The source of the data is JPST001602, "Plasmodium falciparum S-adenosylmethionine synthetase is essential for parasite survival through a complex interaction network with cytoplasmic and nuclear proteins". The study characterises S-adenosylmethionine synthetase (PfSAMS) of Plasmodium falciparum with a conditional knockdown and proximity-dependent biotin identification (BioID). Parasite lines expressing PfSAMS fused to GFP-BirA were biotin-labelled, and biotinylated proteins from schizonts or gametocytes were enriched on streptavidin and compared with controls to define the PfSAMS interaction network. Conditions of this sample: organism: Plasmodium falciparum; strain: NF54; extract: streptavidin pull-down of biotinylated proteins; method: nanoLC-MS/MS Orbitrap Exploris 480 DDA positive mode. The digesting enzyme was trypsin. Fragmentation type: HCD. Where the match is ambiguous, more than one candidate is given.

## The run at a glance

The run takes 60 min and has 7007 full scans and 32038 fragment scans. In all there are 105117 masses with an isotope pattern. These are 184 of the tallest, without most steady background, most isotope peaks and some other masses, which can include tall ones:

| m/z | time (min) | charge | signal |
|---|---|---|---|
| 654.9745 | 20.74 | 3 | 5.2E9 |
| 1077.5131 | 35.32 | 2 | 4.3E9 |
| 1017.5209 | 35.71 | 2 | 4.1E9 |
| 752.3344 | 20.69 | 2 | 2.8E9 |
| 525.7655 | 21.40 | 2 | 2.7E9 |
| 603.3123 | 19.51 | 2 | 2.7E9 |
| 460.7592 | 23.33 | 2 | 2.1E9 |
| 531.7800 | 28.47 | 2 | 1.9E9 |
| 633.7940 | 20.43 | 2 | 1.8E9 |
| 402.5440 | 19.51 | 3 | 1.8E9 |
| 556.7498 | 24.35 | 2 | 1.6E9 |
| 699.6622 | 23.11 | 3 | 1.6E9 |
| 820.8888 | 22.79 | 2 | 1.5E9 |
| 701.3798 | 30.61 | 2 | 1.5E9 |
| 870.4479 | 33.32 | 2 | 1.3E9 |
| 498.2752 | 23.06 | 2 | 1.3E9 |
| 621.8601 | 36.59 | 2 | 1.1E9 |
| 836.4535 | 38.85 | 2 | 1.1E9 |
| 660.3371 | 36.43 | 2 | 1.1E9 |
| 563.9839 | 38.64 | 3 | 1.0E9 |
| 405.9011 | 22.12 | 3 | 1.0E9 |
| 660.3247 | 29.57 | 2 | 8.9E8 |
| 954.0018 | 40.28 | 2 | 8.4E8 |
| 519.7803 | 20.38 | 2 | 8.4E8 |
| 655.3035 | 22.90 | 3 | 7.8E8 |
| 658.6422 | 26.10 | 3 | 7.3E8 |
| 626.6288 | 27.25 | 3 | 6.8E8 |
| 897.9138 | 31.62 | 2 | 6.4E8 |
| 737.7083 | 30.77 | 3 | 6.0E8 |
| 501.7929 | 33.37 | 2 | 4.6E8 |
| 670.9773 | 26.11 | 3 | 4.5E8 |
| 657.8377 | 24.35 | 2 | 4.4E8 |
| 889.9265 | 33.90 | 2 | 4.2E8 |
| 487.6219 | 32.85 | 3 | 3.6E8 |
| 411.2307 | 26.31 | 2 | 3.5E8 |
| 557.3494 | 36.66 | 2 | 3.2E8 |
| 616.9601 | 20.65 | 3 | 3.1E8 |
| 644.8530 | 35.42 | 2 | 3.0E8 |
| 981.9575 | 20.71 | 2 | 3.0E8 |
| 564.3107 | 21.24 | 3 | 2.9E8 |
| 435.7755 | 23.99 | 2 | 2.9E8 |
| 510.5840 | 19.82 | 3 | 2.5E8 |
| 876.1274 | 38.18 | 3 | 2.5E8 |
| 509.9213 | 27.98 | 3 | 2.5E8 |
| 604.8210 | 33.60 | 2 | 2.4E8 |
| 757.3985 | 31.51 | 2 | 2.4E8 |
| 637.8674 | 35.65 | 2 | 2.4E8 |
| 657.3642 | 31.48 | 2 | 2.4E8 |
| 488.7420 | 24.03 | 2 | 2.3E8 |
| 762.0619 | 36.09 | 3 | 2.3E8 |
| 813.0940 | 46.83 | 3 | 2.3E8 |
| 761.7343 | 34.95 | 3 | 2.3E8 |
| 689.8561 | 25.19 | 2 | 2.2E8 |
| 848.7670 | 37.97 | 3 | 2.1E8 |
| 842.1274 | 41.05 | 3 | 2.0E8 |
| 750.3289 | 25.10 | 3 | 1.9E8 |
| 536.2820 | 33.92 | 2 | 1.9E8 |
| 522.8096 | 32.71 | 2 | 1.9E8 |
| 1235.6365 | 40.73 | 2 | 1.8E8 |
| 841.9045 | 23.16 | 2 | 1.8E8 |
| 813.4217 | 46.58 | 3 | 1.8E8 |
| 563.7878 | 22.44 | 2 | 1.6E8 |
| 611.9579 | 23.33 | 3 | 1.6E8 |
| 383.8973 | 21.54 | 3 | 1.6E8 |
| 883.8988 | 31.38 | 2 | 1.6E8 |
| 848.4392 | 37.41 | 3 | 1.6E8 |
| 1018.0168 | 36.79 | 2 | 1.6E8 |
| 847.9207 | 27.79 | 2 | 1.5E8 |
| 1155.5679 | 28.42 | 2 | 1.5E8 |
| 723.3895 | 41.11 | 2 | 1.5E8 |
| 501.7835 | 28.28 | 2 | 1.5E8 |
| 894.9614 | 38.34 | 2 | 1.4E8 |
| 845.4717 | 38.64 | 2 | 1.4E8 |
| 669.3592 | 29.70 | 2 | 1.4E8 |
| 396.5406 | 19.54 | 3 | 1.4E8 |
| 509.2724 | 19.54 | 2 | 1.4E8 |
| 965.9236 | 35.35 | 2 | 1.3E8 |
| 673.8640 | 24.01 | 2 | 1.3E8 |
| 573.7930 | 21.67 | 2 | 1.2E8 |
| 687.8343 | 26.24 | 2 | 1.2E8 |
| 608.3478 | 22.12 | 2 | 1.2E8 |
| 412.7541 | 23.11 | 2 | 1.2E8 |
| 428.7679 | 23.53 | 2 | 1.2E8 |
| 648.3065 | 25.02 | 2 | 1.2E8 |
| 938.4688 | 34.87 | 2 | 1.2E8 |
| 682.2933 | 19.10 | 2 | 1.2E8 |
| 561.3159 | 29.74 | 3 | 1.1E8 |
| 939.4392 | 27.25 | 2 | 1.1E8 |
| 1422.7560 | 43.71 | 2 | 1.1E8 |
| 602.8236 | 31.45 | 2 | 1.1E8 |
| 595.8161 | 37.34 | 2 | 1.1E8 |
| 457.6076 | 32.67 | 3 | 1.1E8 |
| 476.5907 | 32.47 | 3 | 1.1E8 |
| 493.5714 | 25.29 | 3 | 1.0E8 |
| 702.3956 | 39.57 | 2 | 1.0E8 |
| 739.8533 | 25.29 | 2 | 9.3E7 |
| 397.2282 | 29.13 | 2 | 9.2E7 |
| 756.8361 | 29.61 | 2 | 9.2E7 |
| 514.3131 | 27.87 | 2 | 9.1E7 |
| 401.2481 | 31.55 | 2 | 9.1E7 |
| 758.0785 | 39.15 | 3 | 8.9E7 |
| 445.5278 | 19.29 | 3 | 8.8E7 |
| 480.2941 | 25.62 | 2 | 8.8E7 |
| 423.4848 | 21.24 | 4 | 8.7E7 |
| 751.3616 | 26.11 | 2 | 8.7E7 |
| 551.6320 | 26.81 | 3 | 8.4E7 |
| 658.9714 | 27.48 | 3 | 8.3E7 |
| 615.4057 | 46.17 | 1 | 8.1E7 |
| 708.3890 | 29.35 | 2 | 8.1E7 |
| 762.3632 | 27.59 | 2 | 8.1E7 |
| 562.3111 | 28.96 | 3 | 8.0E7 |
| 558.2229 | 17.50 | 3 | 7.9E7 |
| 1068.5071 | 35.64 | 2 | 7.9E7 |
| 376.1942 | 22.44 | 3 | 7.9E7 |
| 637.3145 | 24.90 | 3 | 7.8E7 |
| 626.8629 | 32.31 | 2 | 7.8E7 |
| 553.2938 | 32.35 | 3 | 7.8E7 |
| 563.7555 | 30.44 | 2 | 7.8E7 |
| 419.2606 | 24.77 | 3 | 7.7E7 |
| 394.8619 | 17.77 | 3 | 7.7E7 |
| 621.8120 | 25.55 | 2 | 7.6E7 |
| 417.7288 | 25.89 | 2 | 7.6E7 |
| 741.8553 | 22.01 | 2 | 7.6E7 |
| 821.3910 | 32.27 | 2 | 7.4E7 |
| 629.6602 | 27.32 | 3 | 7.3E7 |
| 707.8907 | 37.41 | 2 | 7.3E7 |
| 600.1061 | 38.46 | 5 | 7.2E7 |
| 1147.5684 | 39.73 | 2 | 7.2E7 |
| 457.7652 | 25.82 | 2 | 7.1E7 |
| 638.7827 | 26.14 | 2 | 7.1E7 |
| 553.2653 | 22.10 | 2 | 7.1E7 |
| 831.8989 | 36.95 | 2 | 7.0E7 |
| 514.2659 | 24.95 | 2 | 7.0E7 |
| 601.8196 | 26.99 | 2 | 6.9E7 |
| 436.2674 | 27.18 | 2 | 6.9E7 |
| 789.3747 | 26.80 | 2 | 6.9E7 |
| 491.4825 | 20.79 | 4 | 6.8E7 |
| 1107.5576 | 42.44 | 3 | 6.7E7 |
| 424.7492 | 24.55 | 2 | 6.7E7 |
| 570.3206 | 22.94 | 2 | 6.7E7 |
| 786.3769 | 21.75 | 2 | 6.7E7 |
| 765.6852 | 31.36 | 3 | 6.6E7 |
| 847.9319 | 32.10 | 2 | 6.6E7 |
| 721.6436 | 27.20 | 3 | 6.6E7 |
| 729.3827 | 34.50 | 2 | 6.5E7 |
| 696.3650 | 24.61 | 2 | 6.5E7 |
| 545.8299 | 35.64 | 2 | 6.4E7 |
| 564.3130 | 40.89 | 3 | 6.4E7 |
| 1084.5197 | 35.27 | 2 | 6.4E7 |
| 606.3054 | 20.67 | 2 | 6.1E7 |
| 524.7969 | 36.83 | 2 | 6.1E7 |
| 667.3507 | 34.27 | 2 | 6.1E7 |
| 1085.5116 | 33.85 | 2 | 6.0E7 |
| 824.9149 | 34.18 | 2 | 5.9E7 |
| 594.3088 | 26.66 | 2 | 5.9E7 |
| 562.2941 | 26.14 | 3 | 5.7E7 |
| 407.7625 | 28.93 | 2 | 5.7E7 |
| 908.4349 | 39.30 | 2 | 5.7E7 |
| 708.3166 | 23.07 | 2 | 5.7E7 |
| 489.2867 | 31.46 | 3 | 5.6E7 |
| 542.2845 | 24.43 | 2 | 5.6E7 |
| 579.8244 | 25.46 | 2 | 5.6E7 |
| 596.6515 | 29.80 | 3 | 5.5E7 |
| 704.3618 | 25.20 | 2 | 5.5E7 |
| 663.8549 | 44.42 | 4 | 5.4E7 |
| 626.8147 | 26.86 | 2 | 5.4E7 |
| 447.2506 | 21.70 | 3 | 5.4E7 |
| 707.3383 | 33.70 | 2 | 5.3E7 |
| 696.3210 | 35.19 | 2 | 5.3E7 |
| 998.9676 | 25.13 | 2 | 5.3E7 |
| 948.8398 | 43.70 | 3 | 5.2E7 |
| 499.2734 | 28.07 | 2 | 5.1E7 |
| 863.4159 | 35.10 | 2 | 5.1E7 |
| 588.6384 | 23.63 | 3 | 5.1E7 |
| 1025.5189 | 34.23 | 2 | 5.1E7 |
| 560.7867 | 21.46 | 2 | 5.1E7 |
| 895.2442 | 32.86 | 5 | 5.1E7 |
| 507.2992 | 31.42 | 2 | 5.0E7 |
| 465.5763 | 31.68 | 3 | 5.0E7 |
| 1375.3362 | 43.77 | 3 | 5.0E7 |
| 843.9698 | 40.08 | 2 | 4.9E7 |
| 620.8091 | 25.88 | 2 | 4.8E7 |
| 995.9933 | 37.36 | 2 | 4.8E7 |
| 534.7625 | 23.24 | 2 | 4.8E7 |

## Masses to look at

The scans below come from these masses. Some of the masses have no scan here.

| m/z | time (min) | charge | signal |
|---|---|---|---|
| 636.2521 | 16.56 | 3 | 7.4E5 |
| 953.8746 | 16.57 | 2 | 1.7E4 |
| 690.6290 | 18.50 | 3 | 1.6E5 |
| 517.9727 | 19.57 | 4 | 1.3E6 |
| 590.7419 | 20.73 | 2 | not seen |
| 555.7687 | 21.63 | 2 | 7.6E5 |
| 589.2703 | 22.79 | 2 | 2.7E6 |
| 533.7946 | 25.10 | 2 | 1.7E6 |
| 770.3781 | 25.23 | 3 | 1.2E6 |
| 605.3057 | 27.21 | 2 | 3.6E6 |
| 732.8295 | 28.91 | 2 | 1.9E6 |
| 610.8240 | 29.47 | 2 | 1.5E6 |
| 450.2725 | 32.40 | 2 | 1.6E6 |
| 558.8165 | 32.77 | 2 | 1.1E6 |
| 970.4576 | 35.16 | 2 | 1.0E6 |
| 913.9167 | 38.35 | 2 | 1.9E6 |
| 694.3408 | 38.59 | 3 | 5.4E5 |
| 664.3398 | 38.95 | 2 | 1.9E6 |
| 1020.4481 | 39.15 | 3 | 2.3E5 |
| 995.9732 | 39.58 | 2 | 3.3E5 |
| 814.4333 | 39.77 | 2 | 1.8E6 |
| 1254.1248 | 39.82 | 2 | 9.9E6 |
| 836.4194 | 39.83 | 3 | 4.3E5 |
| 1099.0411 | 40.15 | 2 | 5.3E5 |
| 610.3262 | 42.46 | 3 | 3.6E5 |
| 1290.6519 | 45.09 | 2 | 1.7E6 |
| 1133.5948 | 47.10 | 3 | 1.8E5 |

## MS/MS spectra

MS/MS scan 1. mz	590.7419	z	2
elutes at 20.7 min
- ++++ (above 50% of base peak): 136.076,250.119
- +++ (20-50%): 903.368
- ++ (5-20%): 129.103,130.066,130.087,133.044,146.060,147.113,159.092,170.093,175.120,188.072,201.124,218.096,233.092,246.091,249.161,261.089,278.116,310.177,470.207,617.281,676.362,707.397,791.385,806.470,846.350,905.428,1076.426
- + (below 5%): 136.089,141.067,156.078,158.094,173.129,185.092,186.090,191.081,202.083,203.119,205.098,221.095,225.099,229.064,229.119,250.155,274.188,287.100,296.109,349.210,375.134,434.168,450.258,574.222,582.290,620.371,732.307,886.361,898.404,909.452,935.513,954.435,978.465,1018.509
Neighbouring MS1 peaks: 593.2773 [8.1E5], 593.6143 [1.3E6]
Assigned peaks: 129.10 y1-H2O, 130.09 y1-NH3, 133.04 immonium C(cam), 136.08 immonium Y, 147.11 y1, 250.12 a2, 261.09 b2-NH3, 278.12 b2, 287.10 int(GND), 310.18 y2, 434.17 int(GNDF), 470.21 y3, 617.28 y4, 732.31 y5, 846.35 y6, 903.37 y7
Assignment: NYGNDFC[Carbamidomethyl]YK
Match confidence: near certain, 99%
Probably co-isolated: NMEVSVATTTK (2+, m/z 590.80): 246.09 b2, 349.21 y3, 375.13 b3, 450.26 y4, 707.40 y7, 806.47 y8, 935.51 y9

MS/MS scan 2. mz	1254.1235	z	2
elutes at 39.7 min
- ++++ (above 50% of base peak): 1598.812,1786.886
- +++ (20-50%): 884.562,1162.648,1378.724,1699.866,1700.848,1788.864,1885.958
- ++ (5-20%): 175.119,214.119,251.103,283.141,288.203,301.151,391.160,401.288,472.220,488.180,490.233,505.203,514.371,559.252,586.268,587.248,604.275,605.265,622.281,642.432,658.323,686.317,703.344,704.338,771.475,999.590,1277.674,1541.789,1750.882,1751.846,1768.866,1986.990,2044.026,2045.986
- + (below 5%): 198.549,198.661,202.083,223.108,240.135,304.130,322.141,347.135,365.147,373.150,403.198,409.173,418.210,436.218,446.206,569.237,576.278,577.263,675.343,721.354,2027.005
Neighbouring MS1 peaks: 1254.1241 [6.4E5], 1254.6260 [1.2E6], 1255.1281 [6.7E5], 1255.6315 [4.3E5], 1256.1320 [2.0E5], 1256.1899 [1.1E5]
Assigned peaks: 175.12 y1, 202.08 int(NS), 214.12 b2, 223.11 int(SY-CO), 251.10 int(SY), 283.14 b3-H2O, 288.20 y2, 301.15 b3, 304.13 int(YGT-H2O), 322.14 int(YGT), 347.14 int(NSY-H2O), 365.15 int(NSY), 401.29 y3, 409.17 int(SYGT), 446.21 b4-H2O, 514.37 y4, 604.28 b6-H2O, 622.28 b6, 642.43 y5, 703.34 b7-H2O, 721.35 b7, 771.48 y6, 884.56 y7, 999.59 y8, 1162.65 y9, 1277.67 y10, 1378.72 y11, 1541.79 y12, 1598.81 y13, 1699.87 y14, 1768.87 y15-H2O, 1786.89 y15, 1885.96 y16, 1986.99 y17, 2027.01 y18-NH3, 2044.03 y18
Assignment: VNSYGTVSTGYTDYDLEQIILR
Match confidence: near certain, 99%

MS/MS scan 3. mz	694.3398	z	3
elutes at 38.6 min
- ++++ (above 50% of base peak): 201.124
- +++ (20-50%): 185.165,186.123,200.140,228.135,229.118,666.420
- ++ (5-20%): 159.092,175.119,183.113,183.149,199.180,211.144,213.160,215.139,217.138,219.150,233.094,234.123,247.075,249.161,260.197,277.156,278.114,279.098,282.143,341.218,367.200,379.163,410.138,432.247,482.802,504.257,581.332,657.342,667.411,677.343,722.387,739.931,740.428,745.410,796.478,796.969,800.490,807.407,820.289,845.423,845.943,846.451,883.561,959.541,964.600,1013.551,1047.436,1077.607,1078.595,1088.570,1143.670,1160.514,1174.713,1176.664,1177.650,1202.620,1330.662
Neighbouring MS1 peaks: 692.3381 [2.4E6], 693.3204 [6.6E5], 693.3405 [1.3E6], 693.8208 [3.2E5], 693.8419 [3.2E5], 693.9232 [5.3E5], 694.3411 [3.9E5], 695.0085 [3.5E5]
Assigned peaks: 201.12 a2, 229.12 b2, 367.20 y3, 410.14 int(YDM), 504.26 y4, 722.39 y12++, 745.41 y6, 845.42 y14++, 846.45 y7, 959.54 y8, 1088.57 y9, 1202.62 y10, 1330.66 y11
Assignment: DLYDMLQNELTIQHGYK
Match confidence: near certain, 99%

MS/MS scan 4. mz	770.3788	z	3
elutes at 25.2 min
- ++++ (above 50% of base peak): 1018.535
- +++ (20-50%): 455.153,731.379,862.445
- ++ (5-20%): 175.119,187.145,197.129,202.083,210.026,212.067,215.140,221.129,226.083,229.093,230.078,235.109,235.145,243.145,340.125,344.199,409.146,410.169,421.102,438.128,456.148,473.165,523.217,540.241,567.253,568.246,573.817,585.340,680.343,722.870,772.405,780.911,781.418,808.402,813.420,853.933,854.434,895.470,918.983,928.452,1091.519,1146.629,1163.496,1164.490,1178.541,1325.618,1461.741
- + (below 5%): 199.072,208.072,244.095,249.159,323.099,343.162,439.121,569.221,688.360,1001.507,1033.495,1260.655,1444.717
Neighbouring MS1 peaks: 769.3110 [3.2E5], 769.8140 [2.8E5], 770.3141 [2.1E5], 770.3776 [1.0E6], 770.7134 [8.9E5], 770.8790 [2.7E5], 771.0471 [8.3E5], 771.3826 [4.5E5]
Assigned peaks: 175.12 y1, 202.08 int(SN), 226.08 b2-H2O, 229.09 int(NN), 230.08 int(ND), 243.15 int(NK), 244.10 b2, 340.13 b3-H2O, 343.16 int(NDI), 455.15 b4-H2O, 473.17 b4, 567.25 y4, 568.25 b5-H2O, 569.22 b5-NH3, 573.82 y9++, 680.34 y5, 722.87 y12-NH3++, 731.38 y12++, 772.41 y13-NH3++, 780.91 y13++, 781.42 y13++ isotope, 808.40 y6, 853.93 y14-NH3++, 854.43 y14-NH3++ isotope, 862.45 y14++, 918.98 y15++, 1001.51 y8-NH3, 1018.54 y8, 1146.63 y9, 1163.50 b10, 1260.66 y10, 1444.72 y12-NH3, 1461.74 y12
Assignment: ENNDIYVSNNKPIQIYNDR
Match confidence: near certain, 99%

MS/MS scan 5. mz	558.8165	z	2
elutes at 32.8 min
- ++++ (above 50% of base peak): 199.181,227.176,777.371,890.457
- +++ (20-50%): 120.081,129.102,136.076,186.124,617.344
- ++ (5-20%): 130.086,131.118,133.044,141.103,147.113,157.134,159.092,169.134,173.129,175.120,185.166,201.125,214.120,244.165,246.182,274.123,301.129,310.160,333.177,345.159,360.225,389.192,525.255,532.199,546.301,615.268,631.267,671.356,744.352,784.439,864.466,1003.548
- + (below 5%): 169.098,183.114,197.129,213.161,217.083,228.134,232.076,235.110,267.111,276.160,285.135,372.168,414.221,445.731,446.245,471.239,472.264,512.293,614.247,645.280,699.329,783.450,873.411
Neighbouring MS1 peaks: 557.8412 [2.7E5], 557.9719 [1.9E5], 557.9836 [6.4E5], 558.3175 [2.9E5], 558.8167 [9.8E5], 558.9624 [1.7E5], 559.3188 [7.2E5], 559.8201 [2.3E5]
Assigned peaks: 129.10 y1-H2O, 130.09 y1-NH3, 133.04 immonium C(cam), 147.11 y1, 159.09 immonium W, 186.12 int(NV-CO), 199.18 a2, 214.12 int(NV), 227.18 b2, 232.08 int(C[Carbamidomethyl]A), 246.18 y2, 274.12 int(LC[Carbamidomethyl]), 301.13 int(WN), 345.16 int(LC[Carbamidomethyl]A), 360.23 y3, 372.17 int(AWN), 389.19 y6++, 445.73 y7++, 471.24 int(AWNV), 532.20 int(C[Carbamidomethyl]AWN), 546.30 y4, 617.34 y5, 777.37 y6, 890.46 y7, 1003.55 y8
Assignment: ILLC[Carbamidomethyl]AWNVK
Match confidence: near certain, 99%

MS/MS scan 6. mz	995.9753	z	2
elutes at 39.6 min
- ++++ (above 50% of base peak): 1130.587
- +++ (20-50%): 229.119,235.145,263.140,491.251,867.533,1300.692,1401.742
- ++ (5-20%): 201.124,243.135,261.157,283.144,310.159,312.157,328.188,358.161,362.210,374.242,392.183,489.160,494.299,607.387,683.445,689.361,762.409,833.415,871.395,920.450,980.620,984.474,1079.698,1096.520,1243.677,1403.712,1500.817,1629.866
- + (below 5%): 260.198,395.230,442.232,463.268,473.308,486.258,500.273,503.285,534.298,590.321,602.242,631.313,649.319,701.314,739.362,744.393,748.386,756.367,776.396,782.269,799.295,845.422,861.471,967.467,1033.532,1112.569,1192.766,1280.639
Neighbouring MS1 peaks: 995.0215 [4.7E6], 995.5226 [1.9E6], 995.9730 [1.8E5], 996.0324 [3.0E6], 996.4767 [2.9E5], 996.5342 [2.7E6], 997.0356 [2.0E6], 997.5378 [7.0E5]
Assigned peaks: 201.12 a2, 229.12 b2, 358.16 b3, 739.36 y6, 967.47 y8, 1096.52 y9
Assignment: DIEFYNIEDLYINDSK
Match confidence: very likely, 90%

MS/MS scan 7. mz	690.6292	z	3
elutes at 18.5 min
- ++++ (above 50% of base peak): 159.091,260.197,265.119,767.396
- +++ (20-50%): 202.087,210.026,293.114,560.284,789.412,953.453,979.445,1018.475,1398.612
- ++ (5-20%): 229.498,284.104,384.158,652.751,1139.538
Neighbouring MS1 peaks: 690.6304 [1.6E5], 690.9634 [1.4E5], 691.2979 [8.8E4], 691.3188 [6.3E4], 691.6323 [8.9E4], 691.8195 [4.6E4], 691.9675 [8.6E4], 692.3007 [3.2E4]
Assigned peaks: 159.09 immonium W, 260.20 y2, 265.12 a2, 293.11 b2, 789.41 y7, 1018.48 y9
Assignment: YEWNNNC[Carbamidomethyl]ANDGDNKDIK
Match confidence: very likely, 90%

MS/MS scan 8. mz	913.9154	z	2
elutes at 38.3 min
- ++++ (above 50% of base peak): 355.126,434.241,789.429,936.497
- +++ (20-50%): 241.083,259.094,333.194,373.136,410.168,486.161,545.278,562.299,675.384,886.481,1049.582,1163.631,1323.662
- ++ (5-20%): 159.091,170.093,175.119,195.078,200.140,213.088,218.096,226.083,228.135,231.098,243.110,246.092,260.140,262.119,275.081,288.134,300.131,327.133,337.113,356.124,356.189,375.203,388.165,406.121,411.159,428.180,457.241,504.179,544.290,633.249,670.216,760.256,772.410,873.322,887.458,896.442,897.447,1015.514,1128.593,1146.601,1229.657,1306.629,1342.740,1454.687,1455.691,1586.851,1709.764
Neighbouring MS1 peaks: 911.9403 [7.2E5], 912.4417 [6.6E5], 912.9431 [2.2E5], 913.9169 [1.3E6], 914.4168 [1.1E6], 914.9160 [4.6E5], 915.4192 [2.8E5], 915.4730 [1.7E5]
Assigned peaks: 159.09 immonium W, 200.14 int(NL-CO), 218.10 int(NM-CO), 228.14 int(NL), 231.10 a2, 241.08 b2-H2O, 246.09 int(NM), 259.09 b2, 260.14 int(TW-CO), 262.12 int(FN), 275.08 int(C[Carbamidomethyl]N), 288.13 int(TW), 333.19 y2, 355.13 b3-H2O, 373.14 b3, 375.20 int(NLF), 388.17 int(C[Carbamidomethyl]NL), 406.12 int(NMC[Carbamidomethyl]), 434.24 y3, 457.24 int(NIQT), 486.16 b4-H2O, 504.18 b4, 544.29 y4-H2O, 545.28 y4-NH3, 562.30 y4, 675.38 y5, 772.41 y6-NH3, 789.43 y6, 873.32 b7-H2O, 936.50 y7, 1049.58 y8, 1146.60 y9-NH3, 1163.63 y9, 1306.63 y10-NH3, 1323.66 y10, 1454.69 y11, 1455.69 y11 isotope
Assignment: EENMC[Carbamidomethyl]NLFNIQTWK
Match confidence: near certain, 99%

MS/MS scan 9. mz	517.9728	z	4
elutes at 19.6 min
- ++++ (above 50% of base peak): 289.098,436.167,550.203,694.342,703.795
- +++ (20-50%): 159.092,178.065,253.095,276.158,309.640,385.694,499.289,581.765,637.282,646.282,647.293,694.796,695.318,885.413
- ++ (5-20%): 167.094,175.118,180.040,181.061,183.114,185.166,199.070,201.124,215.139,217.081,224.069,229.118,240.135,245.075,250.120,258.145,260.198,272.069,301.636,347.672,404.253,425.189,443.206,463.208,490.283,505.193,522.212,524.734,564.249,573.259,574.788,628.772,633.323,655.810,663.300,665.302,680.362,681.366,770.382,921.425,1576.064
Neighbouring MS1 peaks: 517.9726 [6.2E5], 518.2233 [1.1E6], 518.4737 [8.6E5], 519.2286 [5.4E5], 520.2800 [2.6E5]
Assigned peaks: 201.12 int(ID-CO), 217.08 int(DE-CO), 229.12 int(ID), 245.08 int(DE), 253.10 int(DH), 258.15 y2-H2O, 272.07 b2-NH3, 276.16 y2, 289.10 b2, 385.69 y6++, 404.25 y3, 436.17 b3, 443.21 y7++, 522.21 a4, 524.73 y8++, 550.20 b4, 581.77 y9++, 633.32 y5, 637.28 y10-H2O++, 646.28 y10++, 663.30 b5, 694.80 y11-H2O++, 703.80 y11++, 770.38 y6, 885.41 y7
Assignment: C[Carbamidomethyl]QFNIDENYDHNDKEK
Match confidence: near certain, 99%

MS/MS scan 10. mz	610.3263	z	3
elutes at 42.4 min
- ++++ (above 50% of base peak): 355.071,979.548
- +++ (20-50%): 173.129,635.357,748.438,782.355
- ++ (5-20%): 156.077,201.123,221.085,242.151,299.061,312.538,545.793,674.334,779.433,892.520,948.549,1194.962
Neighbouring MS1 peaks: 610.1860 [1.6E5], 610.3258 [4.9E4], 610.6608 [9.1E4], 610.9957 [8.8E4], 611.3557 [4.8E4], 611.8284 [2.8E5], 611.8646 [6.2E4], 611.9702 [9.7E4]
Assigned peaks: 635.36 y5, 748.44 y6, 782.36 b6, 948.55 y8
Assignment: NDKYNFVTVLFNNLK
Match confidence: very likely, 90%

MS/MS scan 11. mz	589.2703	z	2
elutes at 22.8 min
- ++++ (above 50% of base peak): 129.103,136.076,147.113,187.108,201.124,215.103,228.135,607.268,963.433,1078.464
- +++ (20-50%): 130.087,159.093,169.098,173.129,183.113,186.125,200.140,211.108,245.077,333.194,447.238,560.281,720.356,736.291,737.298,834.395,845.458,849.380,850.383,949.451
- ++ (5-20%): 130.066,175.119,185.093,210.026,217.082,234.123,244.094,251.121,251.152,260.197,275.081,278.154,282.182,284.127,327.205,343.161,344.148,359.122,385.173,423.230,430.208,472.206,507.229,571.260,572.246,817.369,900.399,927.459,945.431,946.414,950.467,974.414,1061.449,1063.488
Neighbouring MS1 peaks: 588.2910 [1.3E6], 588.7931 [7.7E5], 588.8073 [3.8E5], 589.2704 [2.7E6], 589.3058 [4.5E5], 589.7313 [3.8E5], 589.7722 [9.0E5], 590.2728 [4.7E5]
Assigned peaks: 129.10 y1-H2O, 130.09 y1-NH3, 147.11 y1, 159.09 immonium W, 187.11 a2, 215.10 b2, 333.19 y2, 344.15 b3, 359.12 int(DEN), 430.21 y3-NH3, 447.24 y3, 472.21 int(DENL), 607.27 y4, 720.36 y5, 817.37 y6-NH3, 834.40 y6, 945.43 y7-H2O, 946.41 y7-NH3, 963.43 y7, 1061.45 y8-NH3, 1078.46 y8
Assignment: VDENLC[Carbamidomethyl]NWK
Match confidence: near certain, 99%

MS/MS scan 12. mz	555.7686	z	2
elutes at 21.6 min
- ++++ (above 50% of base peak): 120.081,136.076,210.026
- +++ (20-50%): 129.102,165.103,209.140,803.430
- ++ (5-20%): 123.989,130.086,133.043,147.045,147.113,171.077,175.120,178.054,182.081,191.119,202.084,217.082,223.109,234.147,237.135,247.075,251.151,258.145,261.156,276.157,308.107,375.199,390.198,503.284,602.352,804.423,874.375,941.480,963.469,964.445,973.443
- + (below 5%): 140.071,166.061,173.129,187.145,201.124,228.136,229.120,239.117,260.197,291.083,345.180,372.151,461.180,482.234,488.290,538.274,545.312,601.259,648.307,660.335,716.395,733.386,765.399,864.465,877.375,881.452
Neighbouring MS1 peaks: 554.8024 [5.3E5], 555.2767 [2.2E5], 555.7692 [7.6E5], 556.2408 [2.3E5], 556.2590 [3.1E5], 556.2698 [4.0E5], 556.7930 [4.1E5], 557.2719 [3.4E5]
Assigned peaks: 120.08 immonium F, 129.10 y1-H2O, 130.09 y1-NH3, 133.04 immonium C(cam), 147.11 y1, 258.15 y2-H2O, 276.16 y2, 308.11 b2, 390.20 y3, 461.18 int(C[Carbamidomethyl]SNV), 482.23 y8++, 503.28 y4, 602.35 y5, 716.40 y6, 803.43 y7, 963.47 y8
Assignment: FC[Carbamidomethyl]SNVLNEK
Match confidence: near certain, 99%

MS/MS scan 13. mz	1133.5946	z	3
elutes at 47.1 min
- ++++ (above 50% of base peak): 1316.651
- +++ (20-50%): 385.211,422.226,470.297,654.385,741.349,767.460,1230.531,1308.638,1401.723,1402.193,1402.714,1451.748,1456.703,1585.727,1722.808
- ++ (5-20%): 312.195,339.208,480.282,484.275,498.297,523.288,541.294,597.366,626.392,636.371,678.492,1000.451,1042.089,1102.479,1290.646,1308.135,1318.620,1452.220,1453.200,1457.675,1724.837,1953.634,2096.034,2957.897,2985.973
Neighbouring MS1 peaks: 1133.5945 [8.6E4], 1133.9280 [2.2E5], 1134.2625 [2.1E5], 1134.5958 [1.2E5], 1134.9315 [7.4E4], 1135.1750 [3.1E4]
Assigned peaks: 312.20 b3, 385.21 int(PTSV), 422.23 y4, 470.30 a5, 480.28 b5-H2O, 484.28 int(PTSVV), 498.30 b5, 597.37 b6, 626.39 a7, 636.37 b7-H2O, 654.39 b7, 741.35 y7, 767.46 b8, 1000.45 y9, 1230.53 y11, 1308.14 y24-NH3++, 1308.64 y24-NH3++ isotope, 1316.65 y24++, 1401.72 y26++, 1456.70 y13, 1585.73 y14, 1722.81 y15
Assignment: IPTSVVGIPLTGSNNLIHELIETC[Carbamidomethyl]VGFDSSTK
Match confidence: very likely, 90%

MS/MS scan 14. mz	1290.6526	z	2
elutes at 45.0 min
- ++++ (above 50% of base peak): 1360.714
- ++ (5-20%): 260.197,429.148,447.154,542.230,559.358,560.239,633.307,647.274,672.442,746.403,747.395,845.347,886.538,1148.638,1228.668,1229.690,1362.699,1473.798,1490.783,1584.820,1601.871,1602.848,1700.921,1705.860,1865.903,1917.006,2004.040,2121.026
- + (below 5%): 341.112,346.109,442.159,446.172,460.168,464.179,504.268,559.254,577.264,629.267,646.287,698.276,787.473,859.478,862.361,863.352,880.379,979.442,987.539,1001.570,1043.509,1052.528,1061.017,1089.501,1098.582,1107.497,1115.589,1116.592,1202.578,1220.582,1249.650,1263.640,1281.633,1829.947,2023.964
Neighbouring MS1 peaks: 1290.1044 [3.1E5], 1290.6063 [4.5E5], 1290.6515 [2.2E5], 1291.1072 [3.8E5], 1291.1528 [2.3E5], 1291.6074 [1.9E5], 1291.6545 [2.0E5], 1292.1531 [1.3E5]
Assigned peaks: 346.11 b3-NH3, 446.17 b4-H2O, 447.15 b4-NH3, 464.18 b4, 559.25 b5-H2O, 559.36 y5, 560.24 b5-NH3, 577.26 b5, 646.29 b6-H2O, 647.27 b6-NH3, 672.44 y6, 787.47 y7, 862.36 b8-H2O, 863.35 b8-NH3, 880.38 b8, 886.54 y8, 979.44 b9, 1001.57 y9, 1043.51 b10-CH4SO, 1089.50 b10-H2O, 1107.50 b10, 1148.64 y10, 1202.58 b11-H2O, 1220.58 b11, 1263.64 y11, 1281.63 prec-H2O++, 1360.71 y12, 1473.80 y13, 1584.82 y14-NH3, 1601.87 y14, 1700.92 y15, 1829.95 y16, 1917.01 y17, 2004.04 y18
Assignment: QSM[Oxidation]TLSSEVQIPDFDVDLGTILR
Match confidence: near certain, 99%
Probably co-isolated: EDNTPSAC[Carbamidomethyl]NTNFIQQIIEEDLK (2+, m/z 1290.11): 260.20 y2, 460.17 b4, 504.27 y4, 633.31 y5, 859.48 y7, 987.54 y8

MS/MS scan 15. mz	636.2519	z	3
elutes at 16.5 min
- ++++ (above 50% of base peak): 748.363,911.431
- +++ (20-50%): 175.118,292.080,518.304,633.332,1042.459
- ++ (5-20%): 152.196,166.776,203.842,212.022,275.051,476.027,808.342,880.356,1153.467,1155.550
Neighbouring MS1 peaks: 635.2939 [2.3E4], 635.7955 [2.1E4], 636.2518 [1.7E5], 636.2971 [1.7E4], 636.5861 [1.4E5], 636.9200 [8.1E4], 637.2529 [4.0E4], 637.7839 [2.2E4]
Assigned peaks: 175.12 y1, 292.08 b2, 518.30 y4, 633.33 y5, 748.36 y6, 808.34 y13++, 911.43 y7, 1042.46 y8
Assignment: MC[Carbamidomethyl]DDTNQMYDDTNKR
Match confidence: near certain, 99%

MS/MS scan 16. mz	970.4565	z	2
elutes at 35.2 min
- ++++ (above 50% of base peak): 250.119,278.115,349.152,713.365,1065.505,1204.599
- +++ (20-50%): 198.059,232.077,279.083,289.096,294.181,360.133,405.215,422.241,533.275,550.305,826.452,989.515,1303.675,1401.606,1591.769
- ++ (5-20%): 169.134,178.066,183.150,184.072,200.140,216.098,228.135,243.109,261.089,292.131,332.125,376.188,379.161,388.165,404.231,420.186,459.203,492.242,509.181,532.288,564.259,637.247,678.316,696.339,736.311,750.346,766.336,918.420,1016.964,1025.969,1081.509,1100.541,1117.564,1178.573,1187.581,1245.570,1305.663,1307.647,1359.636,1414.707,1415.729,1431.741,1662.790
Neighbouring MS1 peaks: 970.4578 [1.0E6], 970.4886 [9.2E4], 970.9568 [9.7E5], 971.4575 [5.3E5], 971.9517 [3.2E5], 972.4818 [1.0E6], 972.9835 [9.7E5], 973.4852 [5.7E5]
Assigned peaks: 200.14 int(QV-CO), 216.10 int(SQ), 228.14 int(QV), 232.08 int(AC[Carbamidomethyl]), 250.12 a2, 261.09 b2-NH3, 278.12 b2, 289.10 int(C[Carbamidomethyl]Q), 292.13 int(QY), 294.18 y2, 332.13 b3-NH3, 349.15 b3, 360.13 int(AC[Carbamidomethyl]Q), 379.16 int(SQY), 388.17 int(C[Carbamidomethyl]QV), 404.23 y3-H2O, 405.22 y3-NH3, 422.24 y3, 459.20 int(AC[Carbamidomethyl]QV), 509.18 b4, 532.29 y4-H2O, 533.28 y4-NH3, 550.31 y4, 637.25 b5, 696.34 y5-NH3, 713.37 y5, 736.31 b6, 826.45 y6, 989.52 y7, 1100.54 y8-NH3, 1117.56 y8, 1187.58 y9-NH3, 1204.60 y9, 1303.68 y10, 1414.71 y11-NH3, 1431.74 y11, 1591.77 y12, 1662.79 y13
Assignment: NYAC[Carbamidomethyl]QVSQYIYQQFK
Match confidence: near certain, 99%

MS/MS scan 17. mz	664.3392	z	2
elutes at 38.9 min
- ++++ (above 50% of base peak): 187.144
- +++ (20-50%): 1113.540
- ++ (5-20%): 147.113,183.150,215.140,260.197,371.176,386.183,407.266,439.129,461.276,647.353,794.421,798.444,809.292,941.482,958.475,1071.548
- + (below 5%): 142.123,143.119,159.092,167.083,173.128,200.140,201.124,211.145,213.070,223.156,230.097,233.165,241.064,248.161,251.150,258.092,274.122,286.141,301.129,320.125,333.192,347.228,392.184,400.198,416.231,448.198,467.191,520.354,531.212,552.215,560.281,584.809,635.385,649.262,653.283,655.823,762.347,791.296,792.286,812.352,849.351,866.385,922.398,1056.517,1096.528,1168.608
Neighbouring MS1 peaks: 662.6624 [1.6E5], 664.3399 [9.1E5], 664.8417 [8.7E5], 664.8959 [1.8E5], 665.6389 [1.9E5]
Assigned peaks: 147.11 y1, 159.09 immonium W, 173.13 int(VT-CO), 187.14 a2, 201.12 int(VT), 215.14 b2, 248.16 y2, 286.14 int(LGD), 301.13 int(WN), 320.13 int(GDF), 347.23 y3, 400.20 int(WNV), 448.20 int(FWN), 461.28 y4, 467.19 int(GDFF), 647.35 y5, 655.82 prec-NH3++, 794.42 y6, 941.48 y7, 1056.52 y8, 1113.54 y9
Assignment: TLGDFFWNVTK
Match confidence: near certain, 99%

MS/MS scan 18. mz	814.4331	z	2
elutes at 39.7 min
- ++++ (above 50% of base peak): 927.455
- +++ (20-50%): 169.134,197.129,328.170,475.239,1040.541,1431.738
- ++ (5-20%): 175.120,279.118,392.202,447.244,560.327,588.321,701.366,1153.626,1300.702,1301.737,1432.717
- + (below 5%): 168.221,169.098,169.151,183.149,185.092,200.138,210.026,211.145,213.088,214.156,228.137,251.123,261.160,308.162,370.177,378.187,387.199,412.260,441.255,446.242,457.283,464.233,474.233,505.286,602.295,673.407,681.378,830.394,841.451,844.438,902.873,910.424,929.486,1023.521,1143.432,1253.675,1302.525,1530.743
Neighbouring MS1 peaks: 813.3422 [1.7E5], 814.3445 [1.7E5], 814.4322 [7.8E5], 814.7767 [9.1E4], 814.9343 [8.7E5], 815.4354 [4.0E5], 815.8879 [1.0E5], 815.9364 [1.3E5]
Assigned peaks: 169.13 a2, 175.12 y1, 183.15 int(LP-CO), 185.09 int(SP), 197.13 b2, 200.14 int(VQ-CO), 211.15 int(LP), 213.09 int(PD), 228.14 int(VQ), 251.12 int(MF-CO), 261.16 int(FL), 279.12 int(MF), 328.17 b3, 370.18 y3-NH3, 378.19 int(VMF), 387.20 y3, 392.20 int(MFL), 447.24 a4, 464.23 y8++, 474.23 y4, 475.24 b4, 505.29 int(MFLL), 560.33 a5, 588.32 b5, 602.30 y5, 701.37 y6, 910.42 y8-NH3, 927.46 y8, 1023.52 y9-NH3, 1040.54 y9, 1153.63 y10, 1300.70 y11, 1431.74 y12
Assignment: PVMFLLPEVQSPDR
Match confidence: near certain, 99%

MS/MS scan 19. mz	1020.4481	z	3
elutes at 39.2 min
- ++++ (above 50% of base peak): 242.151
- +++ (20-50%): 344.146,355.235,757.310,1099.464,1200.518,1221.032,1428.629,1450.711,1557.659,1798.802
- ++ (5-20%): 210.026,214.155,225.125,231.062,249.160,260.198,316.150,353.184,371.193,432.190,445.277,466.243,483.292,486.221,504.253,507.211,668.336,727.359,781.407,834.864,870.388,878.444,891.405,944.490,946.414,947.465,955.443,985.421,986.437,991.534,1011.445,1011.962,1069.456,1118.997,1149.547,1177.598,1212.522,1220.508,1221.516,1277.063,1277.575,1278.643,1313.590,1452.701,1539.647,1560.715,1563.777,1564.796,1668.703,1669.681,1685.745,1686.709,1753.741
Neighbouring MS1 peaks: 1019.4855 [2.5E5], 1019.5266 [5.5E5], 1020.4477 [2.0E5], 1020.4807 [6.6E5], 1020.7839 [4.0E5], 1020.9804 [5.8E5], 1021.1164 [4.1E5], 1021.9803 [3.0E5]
Assigned peaks: 231.06 b2, 316.15 a3, 344.15 b3, 466.24 y4, 507.21 b4, 668.34 y6, 781.41 y7, 944.49 y8, 1011.45 y17++, 1220.51 y21++, 1277.06 y22++, 1277.58 y22++ isotope, 1753.74 y15
Assignment: DDLYIGFVDMHGTNFC[Carbamidomethyl]DDYITTGYAR
Match confidence: very likely, 90%
Probably co-isolated: GYNAALGDTWIFNINTNR (2+, m/z 1020.51): 504.25 y4, 878.44 y7, 991.53 y8, 1450.71 y12

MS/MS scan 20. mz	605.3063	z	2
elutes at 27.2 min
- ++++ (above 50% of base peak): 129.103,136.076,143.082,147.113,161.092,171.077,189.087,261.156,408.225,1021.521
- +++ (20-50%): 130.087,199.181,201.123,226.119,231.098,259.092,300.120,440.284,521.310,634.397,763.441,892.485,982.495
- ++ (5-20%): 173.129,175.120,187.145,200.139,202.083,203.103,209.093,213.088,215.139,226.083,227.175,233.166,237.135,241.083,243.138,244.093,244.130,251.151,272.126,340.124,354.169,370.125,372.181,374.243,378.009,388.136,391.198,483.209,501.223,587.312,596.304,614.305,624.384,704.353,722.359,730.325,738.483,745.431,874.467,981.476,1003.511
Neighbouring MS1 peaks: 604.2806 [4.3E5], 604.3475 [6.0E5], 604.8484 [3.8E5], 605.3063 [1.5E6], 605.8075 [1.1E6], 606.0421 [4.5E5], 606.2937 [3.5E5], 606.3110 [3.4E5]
Assigned peaks: 129.10 y1-H2O, 130.09 y1-NH3, 147.11 y1, 161.09 a2, 171.08 b2-H2O, 189.09 b2, 199.18 int(LL-CO), 203.10 int(TE-CO), 213.09 int(TE-H2O), 227.18 int(LL), 231.10 int(TE), 241.08 int(EE-H2O), 244.13 y2-NH3, 259.09 int(EE), 261.16 y2, 300.12 b3-H2O, 370.13 int(EEE-H2O), 374.24 int(LLF), 388.14 int(EEE), 391.20 y3-NH3, 408.23 y3, 501.22 int(EEEL), 521.31 y4, 596.30 prec-H2O++, 634.40 y5, 745.43 y6-H2O, 763.44 y6, 874.47 y7-H2O, 892.49 y7, 1003.51 y8-H2O, 1021.52 y8
Assignment: STEEELLFNK
Match confidence: near certain, 99%

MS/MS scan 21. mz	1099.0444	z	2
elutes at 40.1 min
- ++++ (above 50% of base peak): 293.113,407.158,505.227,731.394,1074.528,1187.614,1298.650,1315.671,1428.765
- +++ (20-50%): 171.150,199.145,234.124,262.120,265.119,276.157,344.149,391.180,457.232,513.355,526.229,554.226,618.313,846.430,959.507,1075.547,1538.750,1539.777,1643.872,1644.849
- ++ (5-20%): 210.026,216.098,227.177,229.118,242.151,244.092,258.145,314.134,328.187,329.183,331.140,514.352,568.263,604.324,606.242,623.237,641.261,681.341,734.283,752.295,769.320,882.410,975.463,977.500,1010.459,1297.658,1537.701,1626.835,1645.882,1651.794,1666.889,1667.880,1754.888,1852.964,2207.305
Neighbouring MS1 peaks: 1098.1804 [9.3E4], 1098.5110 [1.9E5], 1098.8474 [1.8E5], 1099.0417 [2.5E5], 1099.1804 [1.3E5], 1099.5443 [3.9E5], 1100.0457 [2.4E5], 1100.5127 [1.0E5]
Assigned peaks: 216.10 int(SQ), 227.18 int(LI), 229.12 int(ID), 234.12 int(NF-CO), 242.15 int(QL), 244.09 int(EN), 258.15 y2-H2O, 262.12 int(NF), 265.12 a2, 276.16 y2, 293.11 b2, 329.18 int(SQL), 344.15 int(DLD), 391.18 y3, 407.16 b3, 457.23 int(IDLD), 505.23 y4, 526.23 a4, 554.23 b4, 618.31 y5, 641.26 b5, 731.39 y6, 752.30 b6-NH3, 769.32 b6, 846.43 y7, 882.41 b7, 959.51 y8, 1010.46 b8, 1074.53 y9, 1187.61 y10, 1297.66 y11-H2O, 1298.65 y11-NH3, 1315.67 y11, 1428.77 y12, 1539.78 y13-NH3, 1626.84 y14-NH3, 1643.87 y14
Assignment: YENFSQLQIDLDLINDEK
Match confidence: near certain, 99%

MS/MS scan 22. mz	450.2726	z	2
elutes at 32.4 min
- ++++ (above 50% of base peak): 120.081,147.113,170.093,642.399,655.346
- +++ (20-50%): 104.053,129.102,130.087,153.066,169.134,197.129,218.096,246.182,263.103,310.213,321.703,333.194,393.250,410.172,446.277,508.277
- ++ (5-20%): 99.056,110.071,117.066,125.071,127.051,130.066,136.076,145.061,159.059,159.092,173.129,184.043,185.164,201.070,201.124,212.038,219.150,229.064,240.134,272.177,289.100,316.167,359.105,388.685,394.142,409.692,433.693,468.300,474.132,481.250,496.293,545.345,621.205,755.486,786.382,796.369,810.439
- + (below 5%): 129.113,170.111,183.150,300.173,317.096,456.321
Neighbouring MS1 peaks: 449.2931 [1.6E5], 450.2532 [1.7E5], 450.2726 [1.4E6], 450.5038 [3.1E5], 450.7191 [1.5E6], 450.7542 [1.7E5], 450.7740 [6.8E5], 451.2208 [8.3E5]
Assigned peaks: 117.07 a2, 127.05 b2-H2O, 129.10 y1-H2O, 130.09 y1-NH3, 145.06 b2, 147.11 y1, 159.09 immonium W, 240.13 b3-H2O, 310.21 int(IPV), 316.17 y2-NH3, 321.70 y5++, 333.19 y2, 446.28 y3, 496.29 int(PVLW), 545.35 y4, 642.40 y5, 755.49 y6
Assignment: GSIPVLWK
Match confidence: near certain, 99%
Probably co-isolated: NMFDFVK (2+, m/z 450.72): 246.18 y2, 393.25 y3, 508.28 y4, 655.35 y5, 786.38 y6

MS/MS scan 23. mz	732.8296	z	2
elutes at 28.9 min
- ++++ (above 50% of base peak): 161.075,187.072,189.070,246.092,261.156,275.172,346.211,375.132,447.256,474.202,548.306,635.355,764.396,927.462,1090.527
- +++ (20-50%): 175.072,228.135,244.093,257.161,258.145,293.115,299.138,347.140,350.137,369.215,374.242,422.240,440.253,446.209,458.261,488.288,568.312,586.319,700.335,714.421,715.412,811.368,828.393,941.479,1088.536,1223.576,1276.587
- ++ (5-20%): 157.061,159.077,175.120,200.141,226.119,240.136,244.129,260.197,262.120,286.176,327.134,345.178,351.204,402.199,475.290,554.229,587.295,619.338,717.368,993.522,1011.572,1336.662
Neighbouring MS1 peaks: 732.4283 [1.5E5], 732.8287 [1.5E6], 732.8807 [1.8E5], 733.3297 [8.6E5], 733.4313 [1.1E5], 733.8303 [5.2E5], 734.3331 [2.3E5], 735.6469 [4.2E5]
Assigned peaks: 161.08 a2, 189.07 b2, 244.13 y2-NH3, 246.09 b3, 261.16 y2, 347.14 a4, 350.14 int(GEY), 374.24 y3, 375.13 b4, 488.29 y4, 554.23 int(YEFN), 635.36 y5, 764.40 y6, 927.46 y7, 1090.53 y8, 1276.59 y10
Assignment: GMGEYYEFNINK
Match confidence: near certain, 99%
Probably co-isolated: KIDDYLWVEQR (2+, m/z 732.88): 175.12 y1, 717.37 y5, 993.52 y7, 1223.58 y9, 1336.66 y10

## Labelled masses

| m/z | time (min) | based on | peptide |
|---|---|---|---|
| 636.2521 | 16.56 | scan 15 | MC[Carbamidomethyl]DDTNQMYDDTNKR |
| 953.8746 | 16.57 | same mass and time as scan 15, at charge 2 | MC[Carbamidomethyl]DDTNQMYDDTNKR |
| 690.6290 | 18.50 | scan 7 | YEWNNNC[Carbamidomethyl]ANDGDNKDIK |
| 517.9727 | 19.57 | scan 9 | C[Carbamidomethyl]QFNIDENYDHNDKEK |
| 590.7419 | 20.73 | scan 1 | NYGNDFC[Carbamidomethyl]YK |
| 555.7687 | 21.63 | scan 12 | FC[Carbamidomethyl]SNVLNEK |
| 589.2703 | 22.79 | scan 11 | VDENLC[Carbamidomethyl]NWK |
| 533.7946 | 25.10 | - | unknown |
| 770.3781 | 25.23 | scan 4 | ENNDIYVSNNKPIQIYNDR |
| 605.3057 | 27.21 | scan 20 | STEEELLFNK |
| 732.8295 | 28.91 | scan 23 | GMGEYYEFNINK |
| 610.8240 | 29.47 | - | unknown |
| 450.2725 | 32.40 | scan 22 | GSIPVLWK |
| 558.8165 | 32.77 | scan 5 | ILLC[Carbamidomethyl]AWNVK |
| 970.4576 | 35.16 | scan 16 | NYAC[Carbamidomethyl]QVSQYIYQQFK |
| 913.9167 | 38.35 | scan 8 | EENMC[Carbamidomethyl]NLFNIQTWK |
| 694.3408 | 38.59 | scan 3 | DLYDMLQNELTIQHGYK |
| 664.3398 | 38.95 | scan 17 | TLGDFFWNVTK |
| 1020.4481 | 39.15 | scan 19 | DDLYIGFVDMHGTNFC[Carbamidomethyl]DDYITTGYAR |
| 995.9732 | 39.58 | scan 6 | DIEFYNIEDLYINDSK |
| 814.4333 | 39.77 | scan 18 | PVMFLLPEVQSPDR |
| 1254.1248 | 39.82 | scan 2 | VNSYGTVSTGYTDYDLEQIILR |
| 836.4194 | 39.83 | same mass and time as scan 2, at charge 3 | VNSYGTVSTGYTDYDLEQIILR |
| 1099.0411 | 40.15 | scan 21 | YENFSQLQIDLDLINDEK |
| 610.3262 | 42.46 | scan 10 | NDKYNFVTVLFNNLK |
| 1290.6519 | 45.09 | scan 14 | QSM[Oxidation]TLSSEVQIPDFDVDLGTILR |
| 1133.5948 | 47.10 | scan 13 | IPTSVVGIPLTGSNNLIHELIETC[Carbamidomethyl]VGFDSSTK |